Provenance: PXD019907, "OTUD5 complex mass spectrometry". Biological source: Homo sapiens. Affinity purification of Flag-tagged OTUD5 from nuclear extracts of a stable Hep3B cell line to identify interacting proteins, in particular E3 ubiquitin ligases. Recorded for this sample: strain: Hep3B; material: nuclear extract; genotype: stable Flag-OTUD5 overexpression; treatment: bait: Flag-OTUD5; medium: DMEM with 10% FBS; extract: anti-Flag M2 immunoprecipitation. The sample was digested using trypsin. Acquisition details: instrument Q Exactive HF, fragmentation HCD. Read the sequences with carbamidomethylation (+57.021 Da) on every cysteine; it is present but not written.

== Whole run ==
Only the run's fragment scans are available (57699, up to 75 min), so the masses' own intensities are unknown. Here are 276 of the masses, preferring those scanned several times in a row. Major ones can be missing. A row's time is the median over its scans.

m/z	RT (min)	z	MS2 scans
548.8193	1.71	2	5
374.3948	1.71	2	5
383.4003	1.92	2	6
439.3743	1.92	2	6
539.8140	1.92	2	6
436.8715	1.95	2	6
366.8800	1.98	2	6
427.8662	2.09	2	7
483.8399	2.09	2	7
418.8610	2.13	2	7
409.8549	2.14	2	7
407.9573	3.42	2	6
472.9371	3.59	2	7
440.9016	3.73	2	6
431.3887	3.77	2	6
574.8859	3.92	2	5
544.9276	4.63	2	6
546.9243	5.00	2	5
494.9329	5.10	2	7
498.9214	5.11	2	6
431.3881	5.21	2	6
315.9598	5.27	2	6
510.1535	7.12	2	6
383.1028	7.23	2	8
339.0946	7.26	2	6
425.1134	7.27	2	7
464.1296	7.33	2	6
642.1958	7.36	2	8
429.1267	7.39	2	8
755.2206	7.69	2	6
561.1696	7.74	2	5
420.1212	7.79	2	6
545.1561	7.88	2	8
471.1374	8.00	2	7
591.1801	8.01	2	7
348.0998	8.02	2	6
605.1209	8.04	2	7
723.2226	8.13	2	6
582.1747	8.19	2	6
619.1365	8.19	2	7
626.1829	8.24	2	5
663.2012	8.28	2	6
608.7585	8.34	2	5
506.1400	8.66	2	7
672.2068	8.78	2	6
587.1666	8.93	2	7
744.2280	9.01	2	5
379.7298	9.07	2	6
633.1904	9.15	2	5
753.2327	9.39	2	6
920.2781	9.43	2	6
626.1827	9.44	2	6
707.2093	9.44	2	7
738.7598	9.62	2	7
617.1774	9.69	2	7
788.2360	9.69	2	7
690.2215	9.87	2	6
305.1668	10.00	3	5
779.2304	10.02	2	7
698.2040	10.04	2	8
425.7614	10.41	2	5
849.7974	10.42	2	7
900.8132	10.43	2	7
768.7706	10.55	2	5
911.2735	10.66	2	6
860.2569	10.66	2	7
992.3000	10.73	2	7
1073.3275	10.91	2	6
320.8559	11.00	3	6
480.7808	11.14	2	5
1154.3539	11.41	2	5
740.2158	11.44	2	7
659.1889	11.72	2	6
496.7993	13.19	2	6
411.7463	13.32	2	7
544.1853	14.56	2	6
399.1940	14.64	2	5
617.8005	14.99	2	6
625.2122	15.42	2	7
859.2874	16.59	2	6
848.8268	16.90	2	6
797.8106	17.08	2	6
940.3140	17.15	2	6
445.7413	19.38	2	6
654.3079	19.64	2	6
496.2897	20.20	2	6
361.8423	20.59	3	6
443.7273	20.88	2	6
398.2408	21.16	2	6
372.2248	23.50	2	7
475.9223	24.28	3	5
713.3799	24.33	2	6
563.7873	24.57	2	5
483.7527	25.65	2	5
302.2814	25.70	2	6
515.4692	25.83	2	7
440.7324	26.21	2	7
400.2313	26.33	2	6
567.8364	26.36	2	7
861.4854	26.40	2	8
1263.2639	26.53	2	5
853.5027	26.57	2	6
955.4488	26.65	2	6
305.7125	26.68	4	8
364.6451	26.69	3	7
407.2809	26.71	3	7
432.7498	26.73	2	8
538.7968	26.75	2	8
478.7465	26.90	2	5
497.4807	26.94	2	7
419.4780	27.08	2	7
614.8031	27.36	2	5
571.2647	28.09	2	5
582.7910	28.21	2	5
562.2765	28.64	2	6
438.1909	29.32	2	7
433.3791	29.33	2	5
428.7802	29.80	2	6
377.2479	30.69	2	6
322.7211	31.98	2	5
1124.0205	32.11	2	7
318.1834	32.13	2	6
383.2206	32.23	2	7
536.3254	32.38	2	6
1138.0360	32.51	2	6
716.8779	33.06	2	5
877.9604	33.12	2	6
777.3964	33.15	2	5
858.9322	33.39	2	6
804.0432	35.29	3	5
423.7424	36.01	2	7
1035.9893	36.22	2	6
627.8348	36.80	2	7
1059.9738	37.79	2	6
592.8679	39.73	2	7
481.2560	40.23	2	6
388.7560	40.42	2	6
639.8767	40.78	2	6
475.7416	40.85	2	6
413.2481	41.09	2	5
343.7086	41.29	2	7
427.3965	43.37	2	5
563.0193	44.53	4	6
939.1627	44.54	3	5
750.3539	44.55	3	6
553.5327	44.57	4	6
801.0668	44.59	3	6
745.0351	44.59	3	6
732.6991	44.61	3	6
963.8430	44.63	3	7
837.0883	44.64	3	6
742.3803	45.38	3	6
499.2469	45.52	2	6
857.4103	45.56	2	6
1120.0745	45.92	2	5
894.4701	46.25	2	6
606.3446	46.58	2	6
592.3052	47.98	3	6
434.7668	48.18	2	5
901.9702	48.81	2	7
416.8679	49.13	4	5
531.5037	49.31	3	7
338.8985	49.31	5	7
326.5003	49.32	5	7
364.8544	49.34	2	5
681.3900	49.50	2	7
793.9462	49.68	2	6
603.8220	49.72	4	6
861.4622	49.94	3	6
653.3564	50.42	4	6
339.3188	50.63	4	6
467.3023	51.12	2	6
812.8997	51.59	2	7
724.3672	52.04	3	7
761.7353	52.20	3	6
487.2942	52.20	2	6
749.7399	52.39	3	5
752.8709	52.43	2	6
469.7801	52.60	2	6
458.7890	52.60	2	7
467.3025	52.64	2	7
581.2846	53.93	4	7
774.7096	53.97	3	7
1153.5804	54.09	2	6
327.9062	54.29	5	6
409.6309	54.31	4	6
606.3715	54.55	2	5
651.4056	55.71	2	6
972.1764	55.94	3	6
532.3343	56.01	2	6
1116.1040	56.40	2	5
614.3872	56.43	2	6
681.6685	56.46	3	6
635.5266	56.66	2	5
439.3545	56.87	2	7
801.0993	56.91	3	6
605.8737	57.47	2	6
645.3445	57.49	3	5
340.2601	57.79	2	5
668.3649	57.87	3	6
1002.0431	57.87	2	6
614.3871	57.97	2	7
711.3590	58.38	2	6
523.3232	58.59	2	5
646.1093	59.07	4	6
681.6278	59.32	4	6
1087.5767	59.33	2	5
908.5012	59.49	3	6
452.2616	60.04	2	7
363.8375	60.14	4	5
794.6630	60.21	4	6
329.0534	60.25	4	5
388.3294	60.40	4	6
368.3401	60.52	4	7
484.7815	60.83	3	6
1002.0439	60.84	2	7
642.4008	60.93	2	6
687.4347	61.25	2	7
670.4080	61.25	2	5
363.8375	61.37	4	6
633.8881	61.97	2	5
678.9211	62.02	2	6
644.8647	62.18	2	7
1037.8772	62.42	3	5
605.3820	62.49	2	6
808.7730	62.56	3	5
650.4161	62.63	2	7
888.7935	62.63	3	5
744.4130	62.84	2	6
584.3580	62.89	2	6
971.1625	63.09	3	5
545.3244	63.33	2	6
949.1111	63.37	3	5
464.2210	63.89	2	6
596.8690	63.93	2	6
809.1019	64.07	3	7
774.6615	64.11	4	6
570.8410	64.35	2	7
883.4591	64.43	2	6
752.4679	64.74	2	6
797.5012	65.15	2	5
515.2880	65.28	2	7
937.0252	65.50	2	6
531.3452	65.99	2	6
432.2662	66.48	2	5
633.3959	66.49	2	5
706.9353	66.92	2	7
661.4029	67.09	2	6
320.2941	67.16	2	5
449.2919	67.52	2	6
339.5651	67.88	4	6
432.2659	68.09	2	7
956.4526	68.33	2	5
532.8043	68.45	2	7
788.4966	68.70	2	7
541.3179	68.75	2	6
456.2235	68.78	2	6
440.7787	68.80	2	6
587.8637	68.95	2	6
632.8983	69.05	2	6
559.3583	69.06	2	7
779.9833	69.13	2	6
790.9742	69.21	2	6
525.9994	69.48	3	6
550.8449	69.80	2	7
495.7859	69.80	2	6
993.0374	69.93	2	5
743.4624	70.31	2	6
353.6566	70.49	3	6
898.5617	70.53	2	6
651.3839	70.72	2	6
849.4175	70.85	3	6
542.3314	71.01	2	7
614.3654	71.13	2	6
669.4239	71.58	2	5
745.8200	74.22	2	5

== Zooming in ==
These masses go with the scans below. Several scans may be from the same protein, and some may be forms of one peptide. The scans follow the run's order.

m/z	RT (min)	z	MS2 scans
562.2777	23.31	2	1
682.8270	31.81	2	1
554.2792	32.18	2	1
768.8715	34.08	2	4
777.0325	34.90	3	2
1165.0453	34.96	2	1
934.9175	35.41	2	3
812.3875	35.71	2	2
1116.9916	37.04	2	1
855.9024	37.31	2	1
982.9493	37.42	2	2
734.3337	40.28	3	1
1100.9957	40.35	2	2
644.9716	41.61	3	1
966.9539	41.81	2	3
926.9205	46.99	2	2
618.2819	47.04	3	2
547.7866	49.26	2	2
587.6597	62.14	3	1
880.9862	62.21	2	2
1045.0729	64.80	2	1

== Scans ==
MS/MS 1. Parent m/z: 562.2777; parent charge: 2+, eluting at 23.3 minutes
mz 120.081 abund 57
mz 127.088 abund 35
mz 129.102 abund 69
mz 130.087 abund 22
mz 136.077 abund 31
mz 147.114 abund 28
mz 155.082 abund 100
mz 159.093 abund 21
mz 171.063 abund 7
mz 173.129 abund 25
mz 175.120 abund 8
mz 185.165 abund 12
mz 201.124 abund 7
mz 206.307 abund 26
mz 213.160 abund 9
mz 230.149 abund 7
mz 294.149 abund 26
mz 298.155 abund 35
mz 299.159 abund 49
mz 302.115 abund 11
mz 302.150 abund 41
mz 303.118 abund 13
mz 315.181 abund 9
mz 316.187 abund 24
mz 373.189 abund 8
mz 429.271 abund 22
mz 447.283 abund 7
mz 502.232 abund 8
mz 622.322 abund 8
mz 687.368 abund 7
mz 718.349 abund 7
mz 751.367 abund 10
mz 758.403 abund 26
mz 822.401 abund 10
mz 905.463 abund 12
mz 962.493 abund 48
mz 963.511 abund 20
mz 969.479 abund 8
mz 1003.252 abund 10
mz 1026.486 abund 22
Marked peaks: 155.082 [b2]; 129.102 [y1-H2O]; 120.081 [imm F]; 962.493 [y9-CH4SO]; 302.150 [b3]; 127.088 [a2]; 147.114 [y1]; 294.149 [y2]; 758.403 [y7-CH4SO]; 173.129 [internal SL-CO]; 130.087 [y1-NH3]; 1026.486 [y9]; 822.401 [y7]; 751.367 [y6]; 622.322 [y5]; 969.479 [y8]; 373.189 [b4]; 502.232 [b5]; 230.149 [y2-CH4SO]; 687.368 [y6-CH4SO]; 201.124 [internal SL]
Possible sequences:
  PGFAEQSLM[Oxidation]K [0.99]

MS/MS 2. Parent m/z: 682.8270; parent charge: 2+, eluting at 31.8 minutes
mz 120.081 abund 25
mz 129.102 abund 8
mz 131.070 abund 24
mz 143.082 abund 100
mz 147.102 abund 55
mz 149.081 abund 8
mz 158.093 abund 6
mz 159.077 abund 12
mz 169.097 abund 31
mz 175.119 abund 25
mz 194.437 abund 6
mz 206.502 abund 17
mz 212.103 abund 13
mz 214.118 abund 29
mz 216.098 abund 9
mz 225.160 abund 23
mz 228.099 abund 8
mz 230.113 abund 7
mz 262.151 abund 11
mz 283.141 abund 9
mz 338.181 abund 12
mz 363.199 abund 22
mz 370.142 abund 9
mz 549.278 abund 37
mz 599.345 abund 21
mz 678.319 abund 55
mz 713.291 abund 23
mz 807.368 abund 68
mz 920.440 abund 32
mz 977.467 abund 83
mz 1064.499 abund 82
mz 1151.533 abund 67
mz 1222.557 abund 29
Marked peaks: 143.082 [b2]; 977.467 [y8]; 1064.499 [y9]; 807.368 [y6]; 1151.533 [y10]; 678.319 [y5]; 549.278 [y4]; 920.440 [y7]; 214.118 [b3]; 175.119 [y1]; 363.199 [y3]; 212.103 [internal AAS-H2O]; 159.077 [internal AS]; 262.151 [y2]; 283.141 [b4-H2O]; 230.113 [internal AAS]; 158.093 [y1-NH3]
Possible sequences:
  AAASSGLEEWTSR [0.99]

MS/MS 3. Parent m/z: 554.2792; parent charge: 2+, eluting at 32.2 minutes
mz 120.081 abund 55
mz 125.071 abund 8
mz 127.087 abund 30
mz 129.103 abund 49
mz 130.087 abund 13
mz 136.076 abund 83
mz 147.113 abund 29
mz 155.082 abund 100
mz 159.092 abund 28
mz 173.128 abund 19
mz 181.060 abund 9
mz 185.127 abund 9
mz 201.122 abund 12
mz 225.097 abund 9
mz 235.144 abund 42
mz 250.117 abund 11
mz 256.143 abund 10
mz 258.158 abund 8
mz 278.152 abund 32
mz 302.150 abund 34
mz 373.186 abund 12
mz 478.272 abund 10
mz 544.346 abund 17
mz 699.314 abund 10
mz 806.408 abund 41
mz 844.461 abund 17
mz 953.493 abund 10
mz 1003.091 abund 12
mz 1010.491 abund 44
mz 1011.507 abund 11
Compared with scan 1, this peptide measures about 16.00 Da lighter. Recurring here: that scan's b2, b3, b4 and y1. Moved by the same mass: scan 1's y2 to 278.152, y7 to 806.408, y8 to 953.493, y9 to 1010.491.
Marked peaks: 155.082 [b2]; 120.081 [imm F]; 129.103 [y1-H2O]; 1010.491 [y9]; 806.408 [y7]; 302.150 [b3]; 278.152 [y2]; 127.087 [a2]; 147.113 [y1]; 173.128 [internal SL-CO]; 130.087 [y1-NH3]; 201.122 [internal SL]; 373.186 [b4]; 478.272 [y4]; 699.314 [b7-H2O]; 953.493 [y8]
Possible sequences:
  PGFAEQSLMK [0.99]

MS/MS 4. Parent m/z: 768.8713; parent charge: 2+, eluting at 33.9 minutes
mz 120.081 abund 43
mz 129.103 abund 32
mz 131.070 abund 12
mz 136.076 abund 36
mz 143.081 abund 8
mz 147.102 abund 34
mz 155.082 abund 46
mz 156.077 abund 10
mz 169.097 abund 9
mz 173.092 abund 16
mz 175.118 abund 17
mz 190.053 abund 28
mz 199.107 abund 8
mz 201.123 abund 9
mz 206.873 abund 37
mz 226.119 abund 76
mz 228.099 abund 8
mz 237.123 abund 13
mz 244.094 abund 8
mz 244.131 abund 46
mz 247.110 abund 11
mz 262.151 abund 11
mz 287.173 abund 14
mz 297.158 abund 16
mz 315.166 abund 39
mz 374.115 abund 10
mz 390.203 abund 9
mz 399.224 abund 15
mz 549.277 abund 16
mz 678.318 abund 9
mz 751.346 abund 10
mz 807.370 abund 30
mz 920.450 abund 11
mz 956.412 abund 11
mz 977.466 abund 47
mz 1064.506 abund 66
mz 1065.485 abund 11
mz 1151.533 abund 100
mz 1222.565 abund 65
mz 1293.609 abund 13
Relative to scan 2, this peptide measures about 172.09 Da heavier. Shared peaks include that scan's y2, y4, y5, y6, y7, y8, y9 and y10. Moved by the same mass: scan 2's b2 to 315.166 (b4 here).
Marked peaks: 1151.533 [y10]; 226.119 [b3-H2O]; 1064.506 [y9]; 1222.565 [y11]; 977.466 [y8]; 155.082 [b2-H2O]; 244.131 [b3]; 315.166 [b4]; 807.370 [y6]; 175.118 [y1]; 297.158 [b4-H2O]; 549.277 [y4]; 173.092 [b2]; 287.173 [a4]; 1293.609 [y12]; 920.450 [y7]; 262.151 [y2]; 678.318 [y5]; 143.081 [internal AA]
Possible sequences:
  ATAAASSGLEEWTSR [0.99]

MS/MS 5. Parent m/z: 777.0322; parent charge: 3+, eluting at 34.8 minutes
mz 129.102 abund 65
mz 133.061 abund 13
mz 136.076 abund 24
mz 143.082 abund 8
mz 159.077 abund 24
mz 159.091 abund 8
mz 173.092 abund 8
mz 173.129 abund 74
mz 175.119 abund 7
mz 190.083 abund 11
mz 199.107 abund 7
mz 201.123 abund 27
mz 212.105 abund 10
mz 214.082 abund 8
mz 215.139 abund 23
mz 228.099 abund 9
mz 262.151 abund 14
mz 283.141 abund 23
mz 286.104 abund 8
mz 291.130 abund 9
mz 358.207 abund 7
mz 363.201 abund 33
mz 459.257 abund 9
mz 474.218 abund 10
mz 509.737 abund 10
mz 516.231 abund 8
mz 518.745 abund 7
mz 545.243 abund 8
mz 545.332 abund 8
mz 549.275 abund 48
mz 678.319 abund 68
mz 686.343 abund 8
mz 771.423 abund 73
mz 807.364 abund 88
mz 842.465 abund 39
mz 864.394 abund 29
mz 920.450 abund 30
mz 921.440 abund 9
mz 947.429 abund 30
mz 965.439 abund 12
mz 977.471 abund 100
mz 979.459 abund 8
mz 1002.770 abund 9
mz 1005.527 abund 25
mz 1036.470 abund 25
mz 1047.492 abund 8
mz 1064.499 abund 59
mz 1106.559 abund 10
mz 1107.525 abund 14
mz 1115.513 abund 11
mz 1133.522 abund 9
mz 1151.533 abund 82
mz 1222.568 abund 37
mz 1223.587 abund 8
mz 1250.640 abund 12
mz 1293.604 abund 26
Relative to scan 4, this peptide measures about 792.35 Da heavier. The peaks in common include that scan's y5, y6, y7, y8, y9, y10, y11 and y12. Shifted by that mass: that scan's b2 to 965.439 (b10 here), b3 to 1036.470 (b11 here), b4 to 1107.525 (b12 here).
Marked peaks: 977.471 [y8]; 807.364 [y6]; 1151.533 [y10]; 678.319 [y5]; 1064.499 [y9]; 549.275 [y4]; 1222.568 [y11]; 363.201 [y3]; 920.450 [y7]; 947.429 [b10-H2O]; 864.394 [b9]; 1293.604 [y12]; 1036.470 [b11]; 159.077 [internal AS]; 1107.525 [b12]; 262.151 [y2]; 965.439 [b10]; 474.218 [b10-H2O 2+]; 509.737 [b11-H2O 2+]; 459.257 [b5]; 1133.522 [y10-H2O]; 173.092 [internal AT]; 159.091 [imm W]; 1047.492 [y9-NH3]; 143.082 [internal AA]; 358.207 [b4]; 518.745 [b11 2+]; 175.119 [y1]
Possible sequences:
  KASATCSSATAAASSGLEEWTSR [0.99]

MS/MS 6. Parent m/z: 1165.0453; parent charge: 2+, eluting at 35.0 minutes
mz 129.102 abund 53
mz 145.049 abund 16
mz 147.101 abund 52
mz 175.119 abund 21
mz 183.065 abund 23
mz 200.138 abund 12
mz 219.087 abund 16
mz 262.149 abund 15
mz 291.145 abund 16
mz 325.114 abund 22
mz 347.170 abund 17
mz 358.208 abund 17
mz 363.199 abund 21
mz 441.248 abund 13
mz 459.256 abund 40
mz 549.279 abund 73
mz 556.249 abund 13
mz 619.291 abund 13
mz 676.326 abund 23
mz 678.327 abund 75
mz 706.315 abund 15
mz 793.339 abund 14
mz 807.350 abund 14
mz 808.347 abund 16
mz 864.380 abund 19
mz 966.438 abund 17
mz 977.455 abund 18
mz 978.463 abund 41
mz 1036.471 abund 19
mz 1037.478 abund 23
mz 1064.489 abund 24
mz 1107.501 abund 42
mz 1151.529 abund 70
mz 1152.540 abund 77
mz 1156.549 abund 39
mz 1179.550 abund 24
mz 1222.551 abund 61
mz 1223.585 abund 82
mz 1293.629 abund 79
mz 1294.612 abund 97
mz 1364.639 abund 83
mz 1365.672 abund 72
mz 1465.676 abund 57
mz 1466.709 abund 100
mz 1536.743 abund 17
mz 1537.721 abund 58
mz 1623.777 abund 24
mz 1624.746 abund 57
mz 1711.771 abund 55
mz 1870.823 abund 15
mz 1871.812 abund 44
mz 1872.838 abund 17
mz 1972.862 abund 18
Same neutral mass as scan 5, at another charge and at about the same time. Shared peaks include scan 5's y4, y5, y6, y8, y9, y10, y11 and y12.
Marked peaks: 1364.639 [y13]; 1293.629 [y12]; 1152.540 [y10 iso1]; 678.327 [y5]; 549.279 [y4]; 1151.529 [y10]; 1222.551 [y11]; 1465.676 [y14]; 1107.501 [b12]; 459.256 [b5]; 1156.549 [precursor-NH3 2+]; 1064.489 [y9]; 1623.777 [y16]; 1037.478 [b11 iso1]; 175.119 [y1]; 363.199 [y3]; 864.380 [b9]; 1036.471 [b11]; 977.455 [y8]; 358.208 [b4]; 1536.743 [y15]; 1870.823 [y18]; 262.149 [y2]; 706.315 [b7]; 807.350 [y6]; 793.339 [b8]; 441.248 [b5-H2O]; 619.291 [b6]; 200.138 [b2]
Possible sequences:
  KASATCSSATAAASSGLEEWTSR [0.99]

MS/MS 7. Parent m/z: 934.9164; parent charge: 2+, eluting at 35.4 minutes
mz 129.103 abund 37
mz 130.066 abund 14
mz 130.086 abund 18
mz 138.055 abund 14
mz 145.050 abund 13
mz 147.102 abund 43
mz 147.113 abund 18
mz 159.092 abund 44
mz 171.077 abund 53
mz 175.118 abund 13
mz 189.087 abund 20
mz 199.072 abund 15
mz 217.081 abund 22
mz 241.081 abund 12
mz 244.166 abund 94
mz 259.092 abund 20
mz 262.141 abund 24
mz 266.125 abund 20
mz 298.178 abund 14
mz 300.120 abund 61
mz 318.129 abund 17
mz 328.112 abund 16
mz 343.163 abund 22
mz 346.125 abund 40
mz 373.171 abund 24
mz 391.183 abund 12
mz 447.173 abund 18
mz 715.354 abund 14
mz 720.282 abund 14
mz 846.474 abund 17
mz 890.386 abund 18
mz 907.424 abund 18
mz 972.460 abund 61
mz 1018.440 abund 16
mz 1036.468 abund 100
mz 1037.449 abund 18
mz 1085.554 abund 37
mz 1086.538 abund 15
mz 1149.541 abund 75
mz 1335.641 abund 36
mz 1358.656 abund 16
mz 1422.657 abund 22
Marked peaks: 1036.468 [y8]; 1149.541 [y9]; 300.120 [b3-H2O]; 972.460 [y8-CH4SO]; 171.077 [b2-H2O]; 159.092 [imm W]; 346.125 [internal SEE]; 129.103 [y1-H2O]; 1085.554 [y9-CH4SO]; 1335.641 [y10]; 262.141 [y2]; 373.171 [y3-H2O]; 1422.657 [y11]; 217.081 [internal SE]; 259.092 [internal EE]; 189.087 [b2]; 147.113 [y1]; 907.424 [y7]; 130.086 [y1-NH3]; 447.173 [b4]; 890.386 [y7-NH3]; 318.129 [b3]; 1358.656 [y11-CH4SO]; 1018.440 [y8-H2O]; 328.112 [internal SEE-H2O]; 199.072 [internal SE-H2O]; 720.282 [b6]; 241.081 [internal EE-H2O]; 391.183 [y3]
Possible sequences:
  TSEESWIEQQM[Oxidation]LEDK [0.99]

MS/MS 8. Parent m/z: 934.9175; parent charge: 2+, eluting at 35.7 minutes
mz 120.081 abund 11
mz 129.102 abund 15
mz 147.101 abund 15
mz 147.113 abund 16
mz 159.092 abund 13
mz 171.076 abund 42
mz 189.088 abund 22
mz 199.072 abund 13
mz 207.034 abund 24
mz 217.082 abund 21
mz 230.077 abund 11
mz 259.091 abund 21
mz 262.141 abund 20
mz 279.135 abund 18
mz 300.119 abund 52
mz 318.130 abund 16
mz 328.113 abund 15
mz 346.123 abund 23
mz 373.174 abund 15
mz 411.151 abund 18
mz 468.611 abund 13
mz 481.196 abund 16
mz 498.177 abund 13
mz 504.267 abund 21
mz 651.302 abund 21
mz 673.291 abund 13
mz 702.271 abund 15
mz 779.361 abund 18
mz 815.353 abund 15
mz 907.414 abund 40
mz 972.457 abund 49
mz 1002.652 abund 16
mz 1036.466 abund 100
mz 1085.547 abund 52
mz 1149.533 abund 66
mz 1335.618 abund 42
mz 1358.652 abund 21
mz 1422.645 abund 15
The same precursor as scan 7 and at about the same time. Shared peaks include scan 7's b3, y1, y2, y7, y8, y9, y10 and y11.
Marked peaks: 1036.466 [y8]; 1149.533 [y9]; 1085.547 [y9-CH4SO]; 300.119 [b3-H2O]; 1335.618 [y10]; 171.076 [b2-H2O]; 907.414 [y7]; 346.123 [internal SEE]; 189.088 [b2]; 259.091 [internal EE]; 651.302 [y5]; 217.082 [internal SE]; 1358.652 [y11-CH4SO]; 504.267 [y4]; 262.141 [y2]; 779.361 [y6]; 147.113 [y1]; 318.130 [b3]; 328.113 [internal SEE-H2O]; 129.102 [y1-H2O]; 702.271 [b6-H2O]; 373.174 [y3-H2O]; 1422.645 [y11]; 815.353 [b7-H2O]; 159.092 [imm W]; 199.072 [internal SE-H2O]
Possible sequences:
  TSEESWIEQQM[Oxidation]LEDK [0.99]

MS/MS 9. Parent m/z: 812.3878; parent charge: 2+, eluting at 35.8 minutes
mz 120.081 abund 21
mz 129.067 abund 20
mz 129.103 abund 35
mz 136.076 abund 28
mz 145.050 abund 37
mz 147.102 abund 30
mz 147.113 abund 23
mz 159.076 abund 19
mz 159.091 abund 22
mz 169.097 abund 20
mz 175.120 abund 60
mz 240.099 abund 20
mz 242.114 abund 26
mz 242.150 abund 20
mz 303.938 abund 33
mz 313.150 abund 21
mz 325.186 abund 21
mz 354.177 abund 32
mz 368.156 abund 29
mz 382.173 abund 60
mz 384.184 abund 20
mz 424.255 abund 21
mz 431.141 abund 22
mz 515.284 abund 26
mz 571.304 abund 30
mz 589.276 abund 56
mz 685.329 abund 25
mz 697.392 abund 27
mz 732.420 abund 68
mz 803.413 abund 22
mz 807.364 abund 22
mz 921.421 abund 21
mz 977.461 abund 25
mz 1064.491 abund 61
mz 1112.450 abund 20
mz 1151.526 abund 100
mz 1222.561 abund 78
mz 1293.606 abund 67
Relative to scan 4, the neutral mass is about 87.03 Da heavier. The peaks in common include that scan's y1, y6, y8, y9, y10, y11 and y12.
Marked peaks: 1151.526 [y10]; 1222.561 [y11]; 1293.606 [y12]; 1064.491 [y9]; 175.120 [y1]; 242.114 [b3-H2O]; 977.461 [y8]; 807.364 [y6]; 159.091 [imm W]; 313.150 [b4-H2O]; 384.184 [b5-H2O]; 159.076 [b2]
Possible sequences:
  SATAAASSGLEEWTSR [0.99]

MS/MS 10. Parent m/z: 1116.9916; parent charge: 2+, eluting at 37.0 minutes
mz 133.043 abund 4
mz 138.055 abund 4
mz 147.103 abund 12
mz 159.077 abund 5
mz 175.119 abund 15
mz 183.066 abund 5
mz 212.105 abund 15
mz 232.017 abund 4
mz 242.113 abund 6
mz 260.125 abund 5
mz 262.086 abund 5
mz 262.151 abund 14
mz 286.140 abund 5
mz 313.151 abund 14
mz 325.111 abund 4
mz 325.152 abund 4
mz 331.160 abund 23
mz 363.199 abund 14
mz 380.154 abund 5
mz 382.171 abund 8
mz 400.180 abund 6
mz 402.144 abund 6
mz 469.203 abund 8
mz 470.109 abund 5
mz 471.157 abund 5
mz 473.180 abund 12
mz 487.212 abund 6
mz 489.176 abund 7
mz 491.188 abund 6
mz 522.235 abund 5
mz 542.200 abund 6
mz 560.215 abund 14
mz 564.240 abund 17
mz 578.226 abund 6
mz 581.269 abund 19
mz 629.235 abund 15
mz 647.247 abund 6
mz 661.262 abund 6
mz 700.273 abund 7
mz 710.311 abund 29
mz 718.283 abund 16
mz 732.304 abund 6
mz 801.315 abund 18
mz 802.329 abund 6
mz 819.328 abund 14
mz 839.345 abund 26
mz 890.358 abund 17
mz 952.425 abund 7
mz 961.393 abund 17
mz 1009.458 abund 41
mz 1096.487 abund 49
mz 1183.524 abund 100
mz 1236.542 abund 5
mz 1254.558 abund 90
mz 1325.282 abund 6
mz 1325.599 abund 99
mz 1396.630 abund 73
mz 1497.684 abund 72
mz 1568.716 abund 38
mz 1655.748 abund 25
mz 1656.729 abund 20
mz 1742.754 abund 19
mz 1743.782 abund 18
Compared with scan 5, this peptide measures about 96.11 Da lighter. Shared peaks include that scan's y1, y2 and y3.
Marked peaks: 1183.524 [y10]; 1325.599 [y12]; 1254.558 [y11]; 1396.630 [y13]; 1497.684 [y14]; 1096.487 [y9]; 1009.458 [y8]; 1568.716 [y15]; 710.311 [y5]; 839.345 [y6]; 1655.748 [y16]; 331.160 [b4]; 581.269 [y4]; 564.240 [y4-NH3]; 961.393 [b11-H2O]; 890.358 [b10-H2O]; 718.283 [b8-H2O]; 212.105 [b3-H2O]; 175.119 [y1]; 313.151 [b4-H2O]; 819.328 [b9-H2O]; 560.215 [b6-H2O]; 363.199 [y3]; 262.151 [y2]; 473.180 [b5-H2O]; 952.425 [y7]; 491.188 [b5]; 242.113 [internal SAT-H2O]; 578.226 [b6]; 647.247 [b7-H2O]; 159.077 [b2]; 262.086 [internal TC]; 260.125 [internal SAT]; 1236.542 [y11-H2O]; 133.043 [imm C(cam)]
Possible sequences:
  ASATCSSATAAASSGLEEW[Dioxidation]TSR [0.90]

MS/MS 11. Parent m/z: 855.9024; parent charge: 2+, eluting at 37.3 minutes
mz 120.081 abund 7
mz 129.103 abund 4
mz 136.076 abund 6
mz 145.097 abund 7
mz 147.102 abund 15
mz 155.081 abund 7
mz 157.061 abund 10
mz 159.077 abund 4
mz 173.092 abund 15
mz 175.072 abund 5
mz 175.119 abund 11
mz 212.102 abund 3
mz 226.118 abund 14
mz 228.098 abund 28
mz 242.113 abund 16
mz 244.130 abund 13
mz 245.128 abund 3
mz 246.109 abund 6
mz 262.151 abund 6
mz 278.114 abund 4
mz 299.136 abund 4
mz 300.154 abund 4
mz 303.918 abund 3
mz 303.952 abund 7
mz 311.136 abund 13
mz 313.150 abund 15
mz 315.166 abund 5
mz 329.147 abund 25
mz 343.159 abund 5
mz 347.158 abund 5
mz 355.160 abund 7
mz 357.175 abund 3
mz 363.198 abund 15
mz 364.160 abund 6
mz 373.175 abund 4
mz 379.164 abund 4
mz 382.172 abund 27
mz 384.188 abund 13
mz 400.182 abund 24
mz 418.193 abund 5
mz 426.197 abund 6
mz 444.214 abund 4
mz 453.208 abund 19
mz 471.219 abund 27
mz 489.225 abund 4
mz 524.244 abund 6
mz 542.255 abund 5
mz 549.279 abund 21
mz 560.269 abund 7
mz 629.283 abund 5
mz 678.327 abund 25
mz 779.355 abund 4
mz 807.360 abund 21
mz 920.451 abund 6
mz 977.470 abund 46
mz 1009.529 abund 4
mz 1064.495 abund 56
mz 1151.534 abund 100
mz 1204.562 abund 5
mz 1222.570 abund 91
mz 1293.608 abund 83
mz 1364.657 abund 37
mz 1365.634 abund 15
Against scan 9, the neutral mass is about 87.03 Da heavier. Shared peaks include that scan's y1, y6, y8, y9, y10, y11 and y12. Moved by the same mass: scan 9's b2 to 246.109 (b3 here).
Marked peaks: 1151.534 [y10]; 1222.570 [y11]; 1293.608 [y12]; 1064.495 [y9]; 977.470 [y8]; 1364.657 [y13]; 228.098 [b3-H2O]; 471.219 [b6-H2O]; 678.327 [y5]; 329.147 [b4-H2O]; 400.182 [b5-H2O]; 549.279 [y4]; 807.360 [y6]; 173.092 [internal AT]; 363.198 [y3]; 226.118 [internal ATA-H2O]; 244.130 [internal ATA]; 175.119 [y1]; 157.061 [b2-H2O]; 155.081 [internal AT-H2O]; 145.097 [internal AT-CO]; 560.269 [b7]; 524.244 [y9-NH3 2+]; 246.109 [b3]; 262.151 [y2]; 920.451 [y7]; 418.193 [b5]; 542.255 [b7-H2O]; 315.166 [internal ATAA]; 629.283 [b8-H2O]; 1204.562 [y11-H2O]; 347.158 [b4]; 175.072 [b2]; 159.077 [internal SA]; 300.154 [internal GLE]; 489.225 [b6]; 245.128 [y2-NH3]
Possible sequences:
  SSATAAASSGLEEWTSR [0.99]

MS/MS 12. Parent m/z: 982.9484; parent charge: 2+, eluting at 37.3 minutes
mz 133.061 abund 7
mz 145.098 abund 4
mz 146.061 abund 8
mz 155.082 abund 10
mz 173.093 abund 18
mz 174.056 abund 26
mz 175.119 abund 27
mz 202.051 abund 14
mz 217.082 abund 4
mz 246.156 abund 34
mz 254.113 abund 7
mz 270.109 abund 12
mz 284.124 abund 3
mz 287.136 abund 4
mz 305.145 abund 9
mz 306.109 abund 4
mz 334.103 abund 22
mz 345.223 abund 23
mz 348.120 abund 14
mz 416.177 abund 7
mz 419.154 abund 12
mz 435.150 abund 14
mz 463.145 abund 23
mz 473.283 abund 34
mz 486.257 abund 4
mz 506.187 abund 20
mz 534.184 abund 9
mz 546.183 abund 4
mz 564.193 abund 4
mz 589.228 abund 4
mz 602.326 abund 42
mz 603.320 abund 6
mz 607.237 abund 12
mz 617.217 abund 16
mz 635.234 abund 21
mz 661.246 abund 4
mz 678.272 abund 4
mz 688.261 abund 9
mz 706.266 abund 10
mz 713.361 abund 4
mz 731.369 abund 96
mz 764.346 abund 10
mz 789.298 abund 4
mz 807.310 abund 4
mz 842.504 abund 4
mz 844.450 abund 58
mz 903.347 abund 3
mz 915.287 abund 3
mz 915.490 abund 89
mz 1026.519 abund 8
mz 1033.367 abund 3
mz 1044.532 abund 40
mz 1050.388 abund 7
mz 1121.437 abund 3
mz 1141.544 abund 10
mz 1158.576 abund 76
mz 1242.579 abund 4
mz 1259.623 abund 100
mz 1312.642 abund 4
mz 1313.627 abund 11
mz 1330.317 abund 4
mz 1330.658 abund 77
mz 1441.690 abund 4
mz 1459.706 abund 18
Marked peaks: 1259.623 [y11]; 731.369 [y6]; 915.490 [y8]; 1330.658 [y12]; 1158.576 [y10]; 844.450 [y7]; 602.326 [y5]; 1044.532 [y9]; 473.283 [y4]; 246.156 [y2]; 175.119 [y1]; 463.145 [internal DW[Dioxidation]E]; 345.223 [y3]; 334.103 [internal DW[Dioxidation]]; 635.234 [b5]; 506.187 [b4]; 1459.706 [y13]; 173.093 [b2]; 617.217 [b5-H2O]; 348.120 [internal W[Dioxidation]E]; 435.150 [internal TDW[Dioxidation]]; 270.109 [b3-H2O]; 419.154 [internal W[Dioxidation]EA]; 607.237 [a5]; 1313.627 [y12-NH3]; 706.266 [b6]; 1141.544 [y10-NH3]; 155.082 [b2-H2O]; 688.261 [b6-H2O]; 534.184 [internal DW[Dioxidation]EA]; 1026.519 [y9-H2O]; 416.177 [internal EATN]; 306.109 [internal DW[Dioxidation]-CO]; 713.361 [y6-H2O]; 789.298 [b7-H2O]; 564.193 [internal TDW[Dioxidation]E]; 1312.642 [y12-H2O]; 807.310 [b7]; 287.136 [internal ATN]; 217.082 [internal TD]; 1441.690 [y13-H2O]; 678.272 [a6]; 145.098 [a2]; 1121.437 [b10]; 1033.367 [b9-NH3]; 903.347 [b8-H2O]
Possible sequences:
  ATDW[Dioxidation]EATNEAIEEQVAR [0.90]

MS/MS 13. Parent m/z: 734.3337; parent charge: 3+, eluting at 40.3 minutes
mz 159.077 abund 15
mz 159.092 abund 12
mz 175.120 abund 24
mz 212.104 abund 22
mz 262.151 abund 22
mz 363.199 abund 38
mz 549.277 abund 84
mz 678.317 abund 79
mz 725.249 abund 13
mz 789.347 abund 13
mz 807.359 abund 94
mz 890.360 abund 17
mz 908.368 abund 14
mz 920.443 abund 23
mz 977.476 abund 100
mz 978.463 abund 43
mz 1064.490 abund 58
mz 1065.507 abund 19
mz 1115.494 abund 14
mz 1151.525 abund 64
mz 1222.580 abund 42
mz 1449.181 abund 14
Relative to scan 10, the neutral mass is about 31.99 Da lighter. Shared peaks include scan 10's b2, y1, y2 and y3. Moved by the same mass: scan 10's y4 to 549.277, y5 to 678.317, y6 to 807.359, y7 to 920.443, y8 to 977.476.
Marked peaks: 977.476 [y8]; 807.359 [y6]; 549.277 [y4]; 678.317 [y5]; 1151.525 [y10]; 1064.490 [y9]; 1222.580 [y11]; 363.199 [y3]; 175.120 [y1]; 920.443 [y7]; 262.151 [y2]; 212.104 [b3-H2O]; 890.360 [b10-H2O]; 159.077 [b2]; 908.368 [b10]; 789.347 [y6-H2O]; 159.092 [imm W]
Possible sequences:
  ASATCSSATAAASSGLEEWTSR [0.99]

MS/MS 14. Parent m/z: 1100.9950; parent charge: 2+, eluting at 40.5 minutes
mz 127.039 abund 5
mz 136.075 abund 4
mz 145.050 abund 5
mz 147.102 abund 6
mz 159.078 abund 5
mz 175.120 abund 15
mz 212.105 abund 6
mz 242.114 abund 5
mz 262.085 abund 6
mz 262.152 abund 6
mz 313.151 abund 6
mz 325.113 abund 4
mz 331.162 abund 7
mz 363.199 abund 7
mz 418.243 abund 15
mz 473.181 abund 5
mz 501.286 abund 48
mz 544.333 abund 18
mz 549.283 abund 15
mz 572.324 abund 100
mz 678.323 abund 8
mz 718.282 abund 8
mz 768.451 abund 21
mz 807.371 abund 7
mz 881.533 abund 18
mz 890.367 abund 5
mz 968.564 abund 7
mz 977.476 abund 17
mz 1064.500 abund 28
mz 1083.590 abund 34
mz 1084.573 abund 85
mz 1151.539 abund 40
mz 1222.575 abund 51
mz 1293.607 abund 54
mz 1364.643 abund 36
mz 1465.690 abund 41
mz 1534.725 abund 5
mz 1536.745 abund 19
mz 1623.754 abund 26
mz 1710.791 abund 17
The same neutral mass as scan 13, in a different charge state and at about the same time. Recurring here: that scan's y3, y4, y5, y6, y8, y9, y10 and y11.
Marked peaks: 1293.607 [y12]; 1222.575 [y11]; 1465.690 [y14]; 1151.539 [y10]; 1364.643 [y13]; 1064.500 [y9]; 1623.754 [y16]; 1536.745 [y15]; 977.476 [y8]; 1710.791 [y17]; 549.283 [y4]; 175.120 [y1]; 678.323 [y5]; 718.282 [b8-H2O]; 331.162 [b4]; 807.371 [y6]; 363.199 [y3]; 262.085 [internal TC]; 262.152 [y2]; 212.105 [b3-H2O]; 313.151 [b4-H2O]; 890.367 [b10-H2O]; 159.078 [b2]; 473.181 [b5-H2O]
Possible sequences:
  ASATCSSATAAASSGLEEWTSR [0.99]

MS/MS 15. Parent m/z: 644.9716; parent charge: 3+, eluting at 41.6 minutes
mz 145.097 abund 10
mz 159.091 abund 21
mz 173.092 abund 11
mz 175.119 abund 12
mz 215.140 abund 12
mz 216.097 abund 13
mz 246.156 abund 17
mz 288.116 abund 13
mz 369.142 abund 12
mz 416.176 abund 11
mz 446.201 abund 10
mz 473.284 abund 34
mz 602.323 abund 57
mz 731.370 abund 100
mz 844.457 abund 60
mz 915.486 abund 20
Compared with scan 12, the neutral mass is about 31.99 Da lighter. Recurring here: that scan's b2, y1, y2, y4, y5, y6, y7 and y8.
Marked peaks: 731.370 [y6]; 844.457 [y7]; 602.323 [y5]; 473.284 [y4]; 159.091 [imm W]; 915.486 [y8]; 246.156 [y2]; 288.116 [b3]; 216.097 [internal TN]; 175.119 [y1]; 173.092 [b2]; 416.176 [internal EATN]; 145.097 [a2]
Possible sequences:
  ATDWEATNEAIEEQVAR [0.99]

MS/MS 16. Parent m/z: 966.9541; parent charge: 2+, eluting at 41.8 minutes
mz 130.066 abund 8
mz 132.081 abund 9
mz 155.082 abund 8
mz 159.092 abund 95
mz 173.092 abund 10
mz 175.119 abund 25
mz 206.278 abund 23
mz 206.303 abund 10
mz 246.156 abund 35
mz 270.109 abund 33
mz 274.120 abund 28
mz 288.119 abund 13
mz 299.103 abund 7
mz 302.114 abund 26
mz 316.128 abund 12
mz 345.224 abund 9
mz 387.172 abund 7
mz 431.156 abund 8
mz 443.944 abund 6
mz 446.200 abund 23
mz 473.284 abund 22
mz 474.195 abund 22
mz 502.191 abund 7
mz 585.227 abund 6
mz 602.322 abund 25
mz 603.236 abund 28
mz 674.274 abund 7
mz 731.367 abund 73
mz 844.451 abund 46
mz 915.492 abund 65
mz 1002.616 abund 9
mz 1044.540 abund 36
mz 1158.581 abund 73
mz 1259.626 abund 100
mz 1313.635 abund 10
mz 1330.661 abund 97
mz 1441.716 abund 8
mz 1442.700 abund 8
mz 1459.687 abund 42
Same neutral mass as scan 15, at another charge and at about the same time. Recurring here: scan 15's b3, y1, y2, y4, y5, y6, y7 and y8.
Marked peaks: 1259.626 [y11]; 1330.661 [y12]; 159.092 [imm W]; 731.367 [y6]; 1158.581 [y10]; 915.492 [y8]; 844.451 [y7]; 1459.687 [y13]; 1044.540 [y9]; 246.156 [y2]; 270.109 [b3-H2O]; 603.236 [b5]; 274.120 [internal DW-CO]; 302.114 [internal DW]; 602.322 [y5]; 175.119 [y1]; 446.200 [a4]; 474.195 [b4]; 473.284 [y4]; 288.119 [b3]; 316.128 [internal WE]; 1313.635 [y12-NH3]; 173.092 [b2]; 345.224 [y3]; 1441.716 [y13-H2O]; 155.082 [b2-H2O]; 431.156 [internal DWE]; 1442.700 [y13-NH3]; 502.191 [internal DWEA]; 674.274 [b6]; 585.227 [b5-H2O]
Possible sequences:
  ATDWEATNEAIEEQVAR [0.99]

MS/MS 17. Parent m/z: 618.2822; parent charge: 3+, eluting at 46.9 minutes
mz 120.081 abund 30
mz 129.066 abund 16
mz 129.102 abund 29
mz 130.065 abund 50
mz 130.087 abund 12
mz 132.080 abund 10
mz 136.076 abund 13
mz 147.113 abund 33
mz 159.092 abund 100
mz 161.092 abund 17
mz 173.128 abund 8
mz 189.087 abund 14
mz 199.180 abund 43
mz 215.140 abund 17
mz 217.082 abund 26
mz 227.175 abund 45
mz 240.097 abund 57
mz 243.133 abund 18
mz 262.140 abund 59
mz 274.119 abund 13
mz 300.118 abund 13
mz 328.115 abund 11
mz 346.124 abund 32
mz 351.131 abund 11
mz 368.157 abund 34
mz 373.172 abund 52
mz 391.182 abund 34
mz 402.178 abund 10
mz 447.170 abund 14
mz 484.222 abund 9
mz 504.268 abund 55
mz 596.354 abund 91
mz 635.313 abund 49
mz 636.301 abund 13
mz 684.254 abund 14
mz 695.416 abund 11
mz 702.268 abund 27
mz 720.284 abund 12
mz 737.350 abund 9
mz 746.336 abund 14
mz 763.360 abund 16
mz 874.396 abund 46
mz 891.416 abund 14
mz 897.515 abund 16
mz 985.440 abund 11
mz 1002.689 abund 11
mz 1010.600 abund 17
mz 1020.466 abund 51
Compared with scan 7, this peptide measures about 15.99 Da lighter. Shared peaks include that scan's b2, b4, b6, y1, y2 and y3. Shifted by that mass: scan 7's y7 to 891.416, y8 to 1020.466.
Marked peaks: 159.092 [imm W]; 262.140 [y2]; 504.268 [y4]; 373.172 [y3-H2O]; 1020.466 [y8]; 635.313 [y5]; 874.396 [y7-NH3]; 391.182 [y3]; 147.113 [y1]; 346.124 [internal SEE]; 129.102 [y1-H2O]; 702.268 [b6-H2O]; 217.082 [internal SE]; 243.133 [internal IE]; 215.140 [internal IE-CO]; 161.092 [a2]; 763.360 [y6]; 746.336 [y6-NH3]; 189.087 [b2]; 447.170 [b4]; 891.416 [y7]; 300.118 [b3-H2O]; 274.119 [internal SW]; 720.284 [b6]; 130.087 [y1-NH3]; 328.115 [internal SEE-H2O]
Possible sequences:
  TSEESWIEQQMLEDK [0.99]

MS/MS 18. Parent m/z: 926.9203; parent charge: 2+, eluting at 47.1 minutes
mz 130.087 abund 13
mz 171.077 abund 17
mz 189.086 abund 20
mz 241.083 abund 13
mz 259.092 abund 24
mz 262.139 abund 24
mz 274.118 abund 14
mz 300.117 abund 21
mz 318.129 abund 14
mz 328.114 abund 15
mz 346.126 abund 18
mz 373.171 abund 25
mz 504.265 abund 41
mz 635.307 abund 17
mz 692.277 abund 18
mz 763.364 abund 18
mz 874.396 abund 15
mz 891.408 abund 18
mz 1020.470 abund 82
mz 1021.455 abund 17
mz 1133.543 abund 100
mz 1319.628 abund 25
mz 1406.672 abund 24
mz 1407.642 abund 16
The same neutral mass as scan 17, in a different charge state and at about the same time. The peaks in common include that scan's b2, y2, y4, y5, y6 and y8.
Marked peaks: 1133.543 [y9]; 1020.470 [y8]; 504.265 [y4]; 373.171 [y3-H2O]; 1319.628 [y10]; 262.139 [y2]; 259.092 [internal EE]; 300.117 [b3-H2O]; 189.086 [b2]; 763.364 [y6]; 346.126 [internal SEE]; 171.077 [b2-H2O]; 635.307 [y5]; 328.114 [internal SEE-H2O]; 874.396 [y7-NH3]; 274.118 [internal SW]; 318.129 [b3]; 241.083 [internal EE-H2O]; 130.087 [y1-NH3]
Possible sequences:
  TSEESWIEQQMLEDK [0.99]

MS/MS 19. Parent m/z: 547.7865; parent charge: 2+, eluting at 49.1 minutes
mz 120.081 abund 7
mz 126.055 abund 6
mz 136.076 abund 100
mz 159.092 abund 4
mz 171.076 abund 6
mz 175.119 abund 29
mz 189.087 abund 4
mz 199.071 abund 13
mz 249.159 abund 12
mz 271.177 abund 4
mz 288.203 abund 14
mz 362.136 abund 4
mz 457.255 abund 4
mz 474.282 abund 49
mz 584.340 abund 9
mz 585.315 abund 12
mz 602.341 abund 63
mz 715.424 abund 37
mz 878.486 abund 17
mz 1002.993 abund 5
Marked peaks: 136.076 [imm Y]; 602.341 [y4]; 474.282 [y3]; 715.424 [y5]; 175.119 [y1]; 878.486 [y6]; 288.203 [y2]; 199.071 [b2-H2O]; 585.315 [y4-NH3]; 271.177 [y2-NH3]; 362.136 [b3-H2O]; 159.092 [imm W]; 189.087 [a2]; 457.255 [y3-NH3]
Possible sequences:
  ESYLQWLR [0.99]

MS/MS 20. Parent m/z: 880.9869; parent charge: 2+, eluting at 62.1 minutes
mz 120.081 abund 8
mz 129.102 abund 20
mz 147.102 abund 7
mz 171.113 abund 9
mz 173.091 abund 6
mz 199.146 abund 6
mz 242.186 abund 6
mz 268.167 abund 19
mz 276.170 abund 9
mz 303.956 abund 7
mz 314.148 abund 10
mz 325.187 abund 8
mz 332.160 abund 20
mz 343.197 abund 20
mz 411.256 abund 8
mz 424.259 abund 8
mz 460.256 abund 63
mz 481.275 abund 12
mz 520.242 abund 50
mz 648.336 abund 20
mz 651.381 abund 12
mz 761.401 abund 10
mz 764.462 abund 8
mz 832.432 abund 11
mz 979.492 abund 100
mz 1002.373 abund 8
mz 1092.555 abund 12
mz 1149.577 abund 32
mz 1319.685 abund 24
Marked peaks: 979.492 [y9]; 460.256 [internal PSFK]; 520.242 [y5]; 1149.577 [y11]; 1319.685 [y13]; 343.197 [b4]; 332.160 [internal PSF]; 648.336 [y6]; 268.167 [b3-H2O]; 651.381 [b8-H2O]; 481.275 [b6-H2O]; 1092.555 [y10]; 314.148 [internal PSF-H2O]; 171.113 [internal IG]; 276.170 [internal FK]; 764.462 [b9-H2O]; 424.259 [b5-H2O]; 325.187 [b4-H2O]; 120.081 [imm F]; 173.091 [b2]
Possible sequences:
  ATIGVGLGLPSFKPGFAE [0.90]

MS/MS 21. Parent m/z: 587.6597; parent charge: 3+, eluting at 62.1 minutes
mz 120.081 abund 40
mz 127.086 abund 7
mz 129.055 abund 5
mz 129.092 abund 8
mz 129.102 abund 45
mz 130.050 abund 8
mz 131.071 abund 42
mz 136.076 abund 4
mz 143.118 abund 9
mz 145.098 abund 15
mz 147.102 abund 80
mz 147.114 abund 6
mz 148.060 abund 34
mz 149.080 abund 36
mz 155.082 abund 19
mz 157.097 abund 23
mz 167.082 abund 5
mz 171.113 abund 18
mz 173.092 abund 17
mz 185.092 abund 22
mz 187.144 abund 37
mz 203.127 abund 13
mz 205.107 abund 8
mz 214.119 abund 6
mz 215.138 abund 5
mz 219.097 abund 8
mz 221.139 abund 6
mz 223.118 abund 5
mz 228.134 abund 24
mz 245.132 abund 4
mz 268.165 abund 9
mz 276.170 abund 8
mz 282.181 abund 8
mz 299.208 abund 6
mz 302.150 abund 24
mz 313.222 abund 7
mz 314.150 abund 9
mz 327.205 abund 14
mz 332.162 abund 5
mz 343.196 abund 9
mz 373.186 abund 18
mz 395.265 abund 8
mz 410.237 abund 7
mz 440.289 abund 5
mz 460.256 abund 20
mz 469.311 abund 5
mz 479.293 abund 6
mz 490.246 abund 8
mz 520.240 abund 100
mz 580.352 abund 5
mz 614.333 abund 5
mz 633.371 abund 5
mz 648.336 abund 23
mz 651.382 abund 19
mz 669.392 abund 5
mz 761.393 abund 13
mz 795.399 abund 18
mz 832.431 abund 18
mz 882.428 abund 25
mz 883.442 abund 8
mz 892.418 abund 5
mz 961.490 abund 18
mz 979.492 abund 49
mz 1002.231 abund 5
The same neutral mass as scan 20, at another charge and at about the same time. The peaks in common include that scan's b2, b4, y5, y6 and y9.
Marked peaks: 520.240 [y5]; 979.492 [y9]; 129.102 [internal GV-CO]; 120.081 [imm F]; 187.144 [internal TI-CO]; 148.060 [y1]; 882.428 [y8]; 302.150 [internal PGF]; 228.134 [internal GLG]; 648.336 [y6]; 157.097 [internal GV]; 185.092 [internal PS]; 460.256 [internal PSFK]; 155.082 [b2-H2O]; 651.382 [b8-H2O]; 795.399 [y7]; 373.186 [internal PGFA]; 171.113 [internal IG]; 173.092 [b2]; 145.098 [a2]; 327.205 [internal IGVG]; 143.118 [internal IG-CO]; 268.165 [b3-H2O]; 314.150 [internal PSF-H2O]; 343.196 [b4]; 276.170 [internal FK]; 219.097 [y2]; 490.246 [y9 2+]; 130.050 [y1-H2O]; 214.119 [internal GVG]; 332.162 [internal PSF]; 669.392 [b8]; 167.082 [internal PS-H2O]; 215.138 [internal TI]; 614.333 [internal PSFKPG]
Possible sequences:
  ATIGVGLGLPSFKPGFAE [0.99]

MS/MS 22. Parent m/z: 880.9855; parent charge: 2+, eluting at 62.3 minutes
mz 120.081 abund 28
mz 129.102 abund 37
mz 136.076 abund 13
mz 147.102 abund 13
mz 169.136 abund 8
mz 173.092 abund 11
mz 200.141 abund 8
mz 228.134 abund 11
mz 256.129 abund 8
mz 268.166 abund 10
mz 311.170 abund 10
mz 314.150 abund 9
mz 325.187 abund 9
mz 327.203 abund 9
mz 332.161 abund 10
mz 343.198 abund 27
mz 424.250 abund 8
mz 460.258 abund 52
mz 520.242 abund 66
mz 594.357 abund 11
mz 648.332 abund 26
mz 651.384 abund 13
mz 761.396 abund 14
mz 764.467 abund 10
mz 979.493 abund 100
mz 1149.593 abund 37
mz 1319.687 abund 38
The same neutral mass as scan 21, at another charge and at about the same time. The peaks in common include scan 21's b2, b4, y5, y6 and y9.
Marked peaks: 979.493 [y9]; 520.242 [y5]; 460.258 [internal PSFK]; 1319.687 [y13]; 1149.593 [y11]; 120.081 [imm F]; 343.198 [b4]; 648.332 [y6]; 651.384 [b8-H2O]; 228.134 [internal GLG]; 594.357 [b7-H2O]; 173.092 [b2]; 332.161 [internal PSF]; 268.166 [b3-H2O]; 764.467 [b9-H2O]; 325.187 [b4-H2O]; 327.203 [internal IGVG]; 314.150 [internal PSF-H2O]; 424.250 [b5-H2O]
Possible sequences:
  ATIGVGLGLPSFKPGFAE [0.90]

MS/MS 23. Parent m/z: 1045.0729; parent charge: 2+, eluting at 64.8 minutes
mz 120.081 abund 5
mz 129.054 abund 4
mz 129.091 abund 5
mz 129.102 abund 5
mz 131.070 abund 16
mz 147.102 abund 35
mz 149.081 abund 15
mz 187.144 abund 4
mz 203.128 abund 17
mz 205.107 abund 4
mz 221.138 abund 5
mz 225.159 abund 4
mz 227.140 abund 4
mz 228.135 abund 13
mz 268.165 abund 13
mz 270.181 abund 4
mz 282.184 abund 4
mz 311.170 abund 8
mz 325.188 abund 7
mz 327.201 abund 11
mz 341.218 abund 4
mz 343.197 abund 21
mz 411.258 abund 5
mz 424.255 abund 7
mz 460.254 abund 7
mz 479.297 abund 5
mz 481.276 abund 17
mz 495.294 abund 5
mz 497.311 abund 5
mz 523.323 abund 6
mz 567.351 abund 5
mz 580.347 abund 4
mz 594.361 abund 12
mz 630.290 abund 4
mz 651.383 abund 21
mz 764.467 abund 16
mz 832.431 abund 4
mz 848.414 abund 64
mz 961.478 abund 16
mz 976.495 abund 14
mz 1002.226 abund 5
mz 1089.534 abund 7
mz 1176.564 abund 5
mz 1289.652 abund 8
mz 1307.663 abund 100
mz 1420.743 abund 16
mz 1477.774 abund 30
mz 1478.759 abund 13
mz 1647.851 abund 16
Against scan 20, this peptide measures about 328.17 Da heavier. Recurring here: scan 20's b4. Shifted by that mass: that scan's y5 to 848.414 (y8 here), y6 to 976.495 (y9 here), y9 to 1307.663 (y12 here), y10 to 1420.743 (y13 here), y11 to 1477.774 (y14 here).
Marked peaks: 1307.663 [y12]; 848.414 [y8]; 1477.774 [y14]; 651.383 [b8-H2O]; 343.197 [b4]; 481.276 [b6-H2O]; 764.467 [b9-H2O]; 1647.851 [y16]; 1420.743 [y13]; 976.495 [y9]; 228.135 [internal GLG]; 268.165 [b3-H2O]; 594.361 [b7-H2O]; 327.201 [internal IGVG]; 1289.652 [y12-H2O]; 424.255 [b5-H2O]; 460.254 [internal PSFK]; 325.188 [b4-H2O]; 120.081 [imm F]; 630.290 [internal PGFAEQ]; 341.218 [internal GLGL]; 270.181 [internal IGV]
Possible sequences:
  ATIGVGLGLPSFKPGFAEQSL [0.90]

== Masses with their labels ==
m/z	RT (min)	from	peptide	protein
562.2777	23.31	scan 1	PGFAEQSLM[Oxidation]K	OTUD5
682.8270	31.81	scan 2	AAASSGLEEWTSR	OTUD5
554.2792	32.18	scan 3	PGFAEQSLMK	OTUD5
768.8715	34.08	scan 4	ATAAASSGLEEWTSR	OTUD5
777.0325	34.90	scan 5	KASATCSSATAAASSGLEEWTSR	OTUD5
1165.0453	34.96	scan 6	KASATCSSATAAASSGLEEWTSR	OTUD5
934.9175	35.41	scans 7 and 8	TSEESWIEQQM[Oxidation]LEDK	OTUD5
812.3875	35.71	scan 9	SATAAASSGLEEWTSR	OTUD5
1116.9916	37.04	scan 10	ASATCSSATAAASSGLEEW[Dioxidation]TSR	OTUD5
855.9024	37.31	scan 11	SSATAAASSGLEEWTSR	OTUD5
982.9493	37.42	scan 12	ATDW[Dioxidation]EATNEAIEEQVAR	OTUD5
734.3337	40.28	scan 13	ASATCSSATAAASSGLEEWTSR	OTUD5
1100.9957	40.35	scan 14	ASATCSSATAAASSGLEEWTSR	OTUD5
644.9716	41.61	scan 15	ATDWEATNEAIEEQVAR	OTUD5
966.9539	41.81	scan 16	ATDWEATNEAIEEQVAR	OTUD5
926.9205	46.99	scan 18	TSEESWIEQQMLEDK	OTUD5
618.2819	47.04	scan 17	TSEESWIEQQMLEDK	OTUD5
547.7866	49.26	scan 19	ESYLQWLR	OTUD5
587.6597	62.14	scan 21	ATIGVGLGLPSFKPGFAE	OTUD5
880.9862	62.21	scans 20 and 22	ATIGVGLGLPSFKPGFAE	OTUD5
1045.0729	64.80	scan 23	ATIGVGLGLPSFKPGFAEQSL	OTUD5

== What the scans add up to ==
- Scans 1, 2, 3, 4, 5, 6, 7, 8, 9, 10, 11, 12, 13, 14, 15, 16, 17, 18, 19, 20, 21, 22 and 23: 12 peptides of OTU domain-containing protein 5 (OTUD5, Q96G74). These scans cover residues 344-366, 371-385, 388-412 and 429-451 of its 571 residues.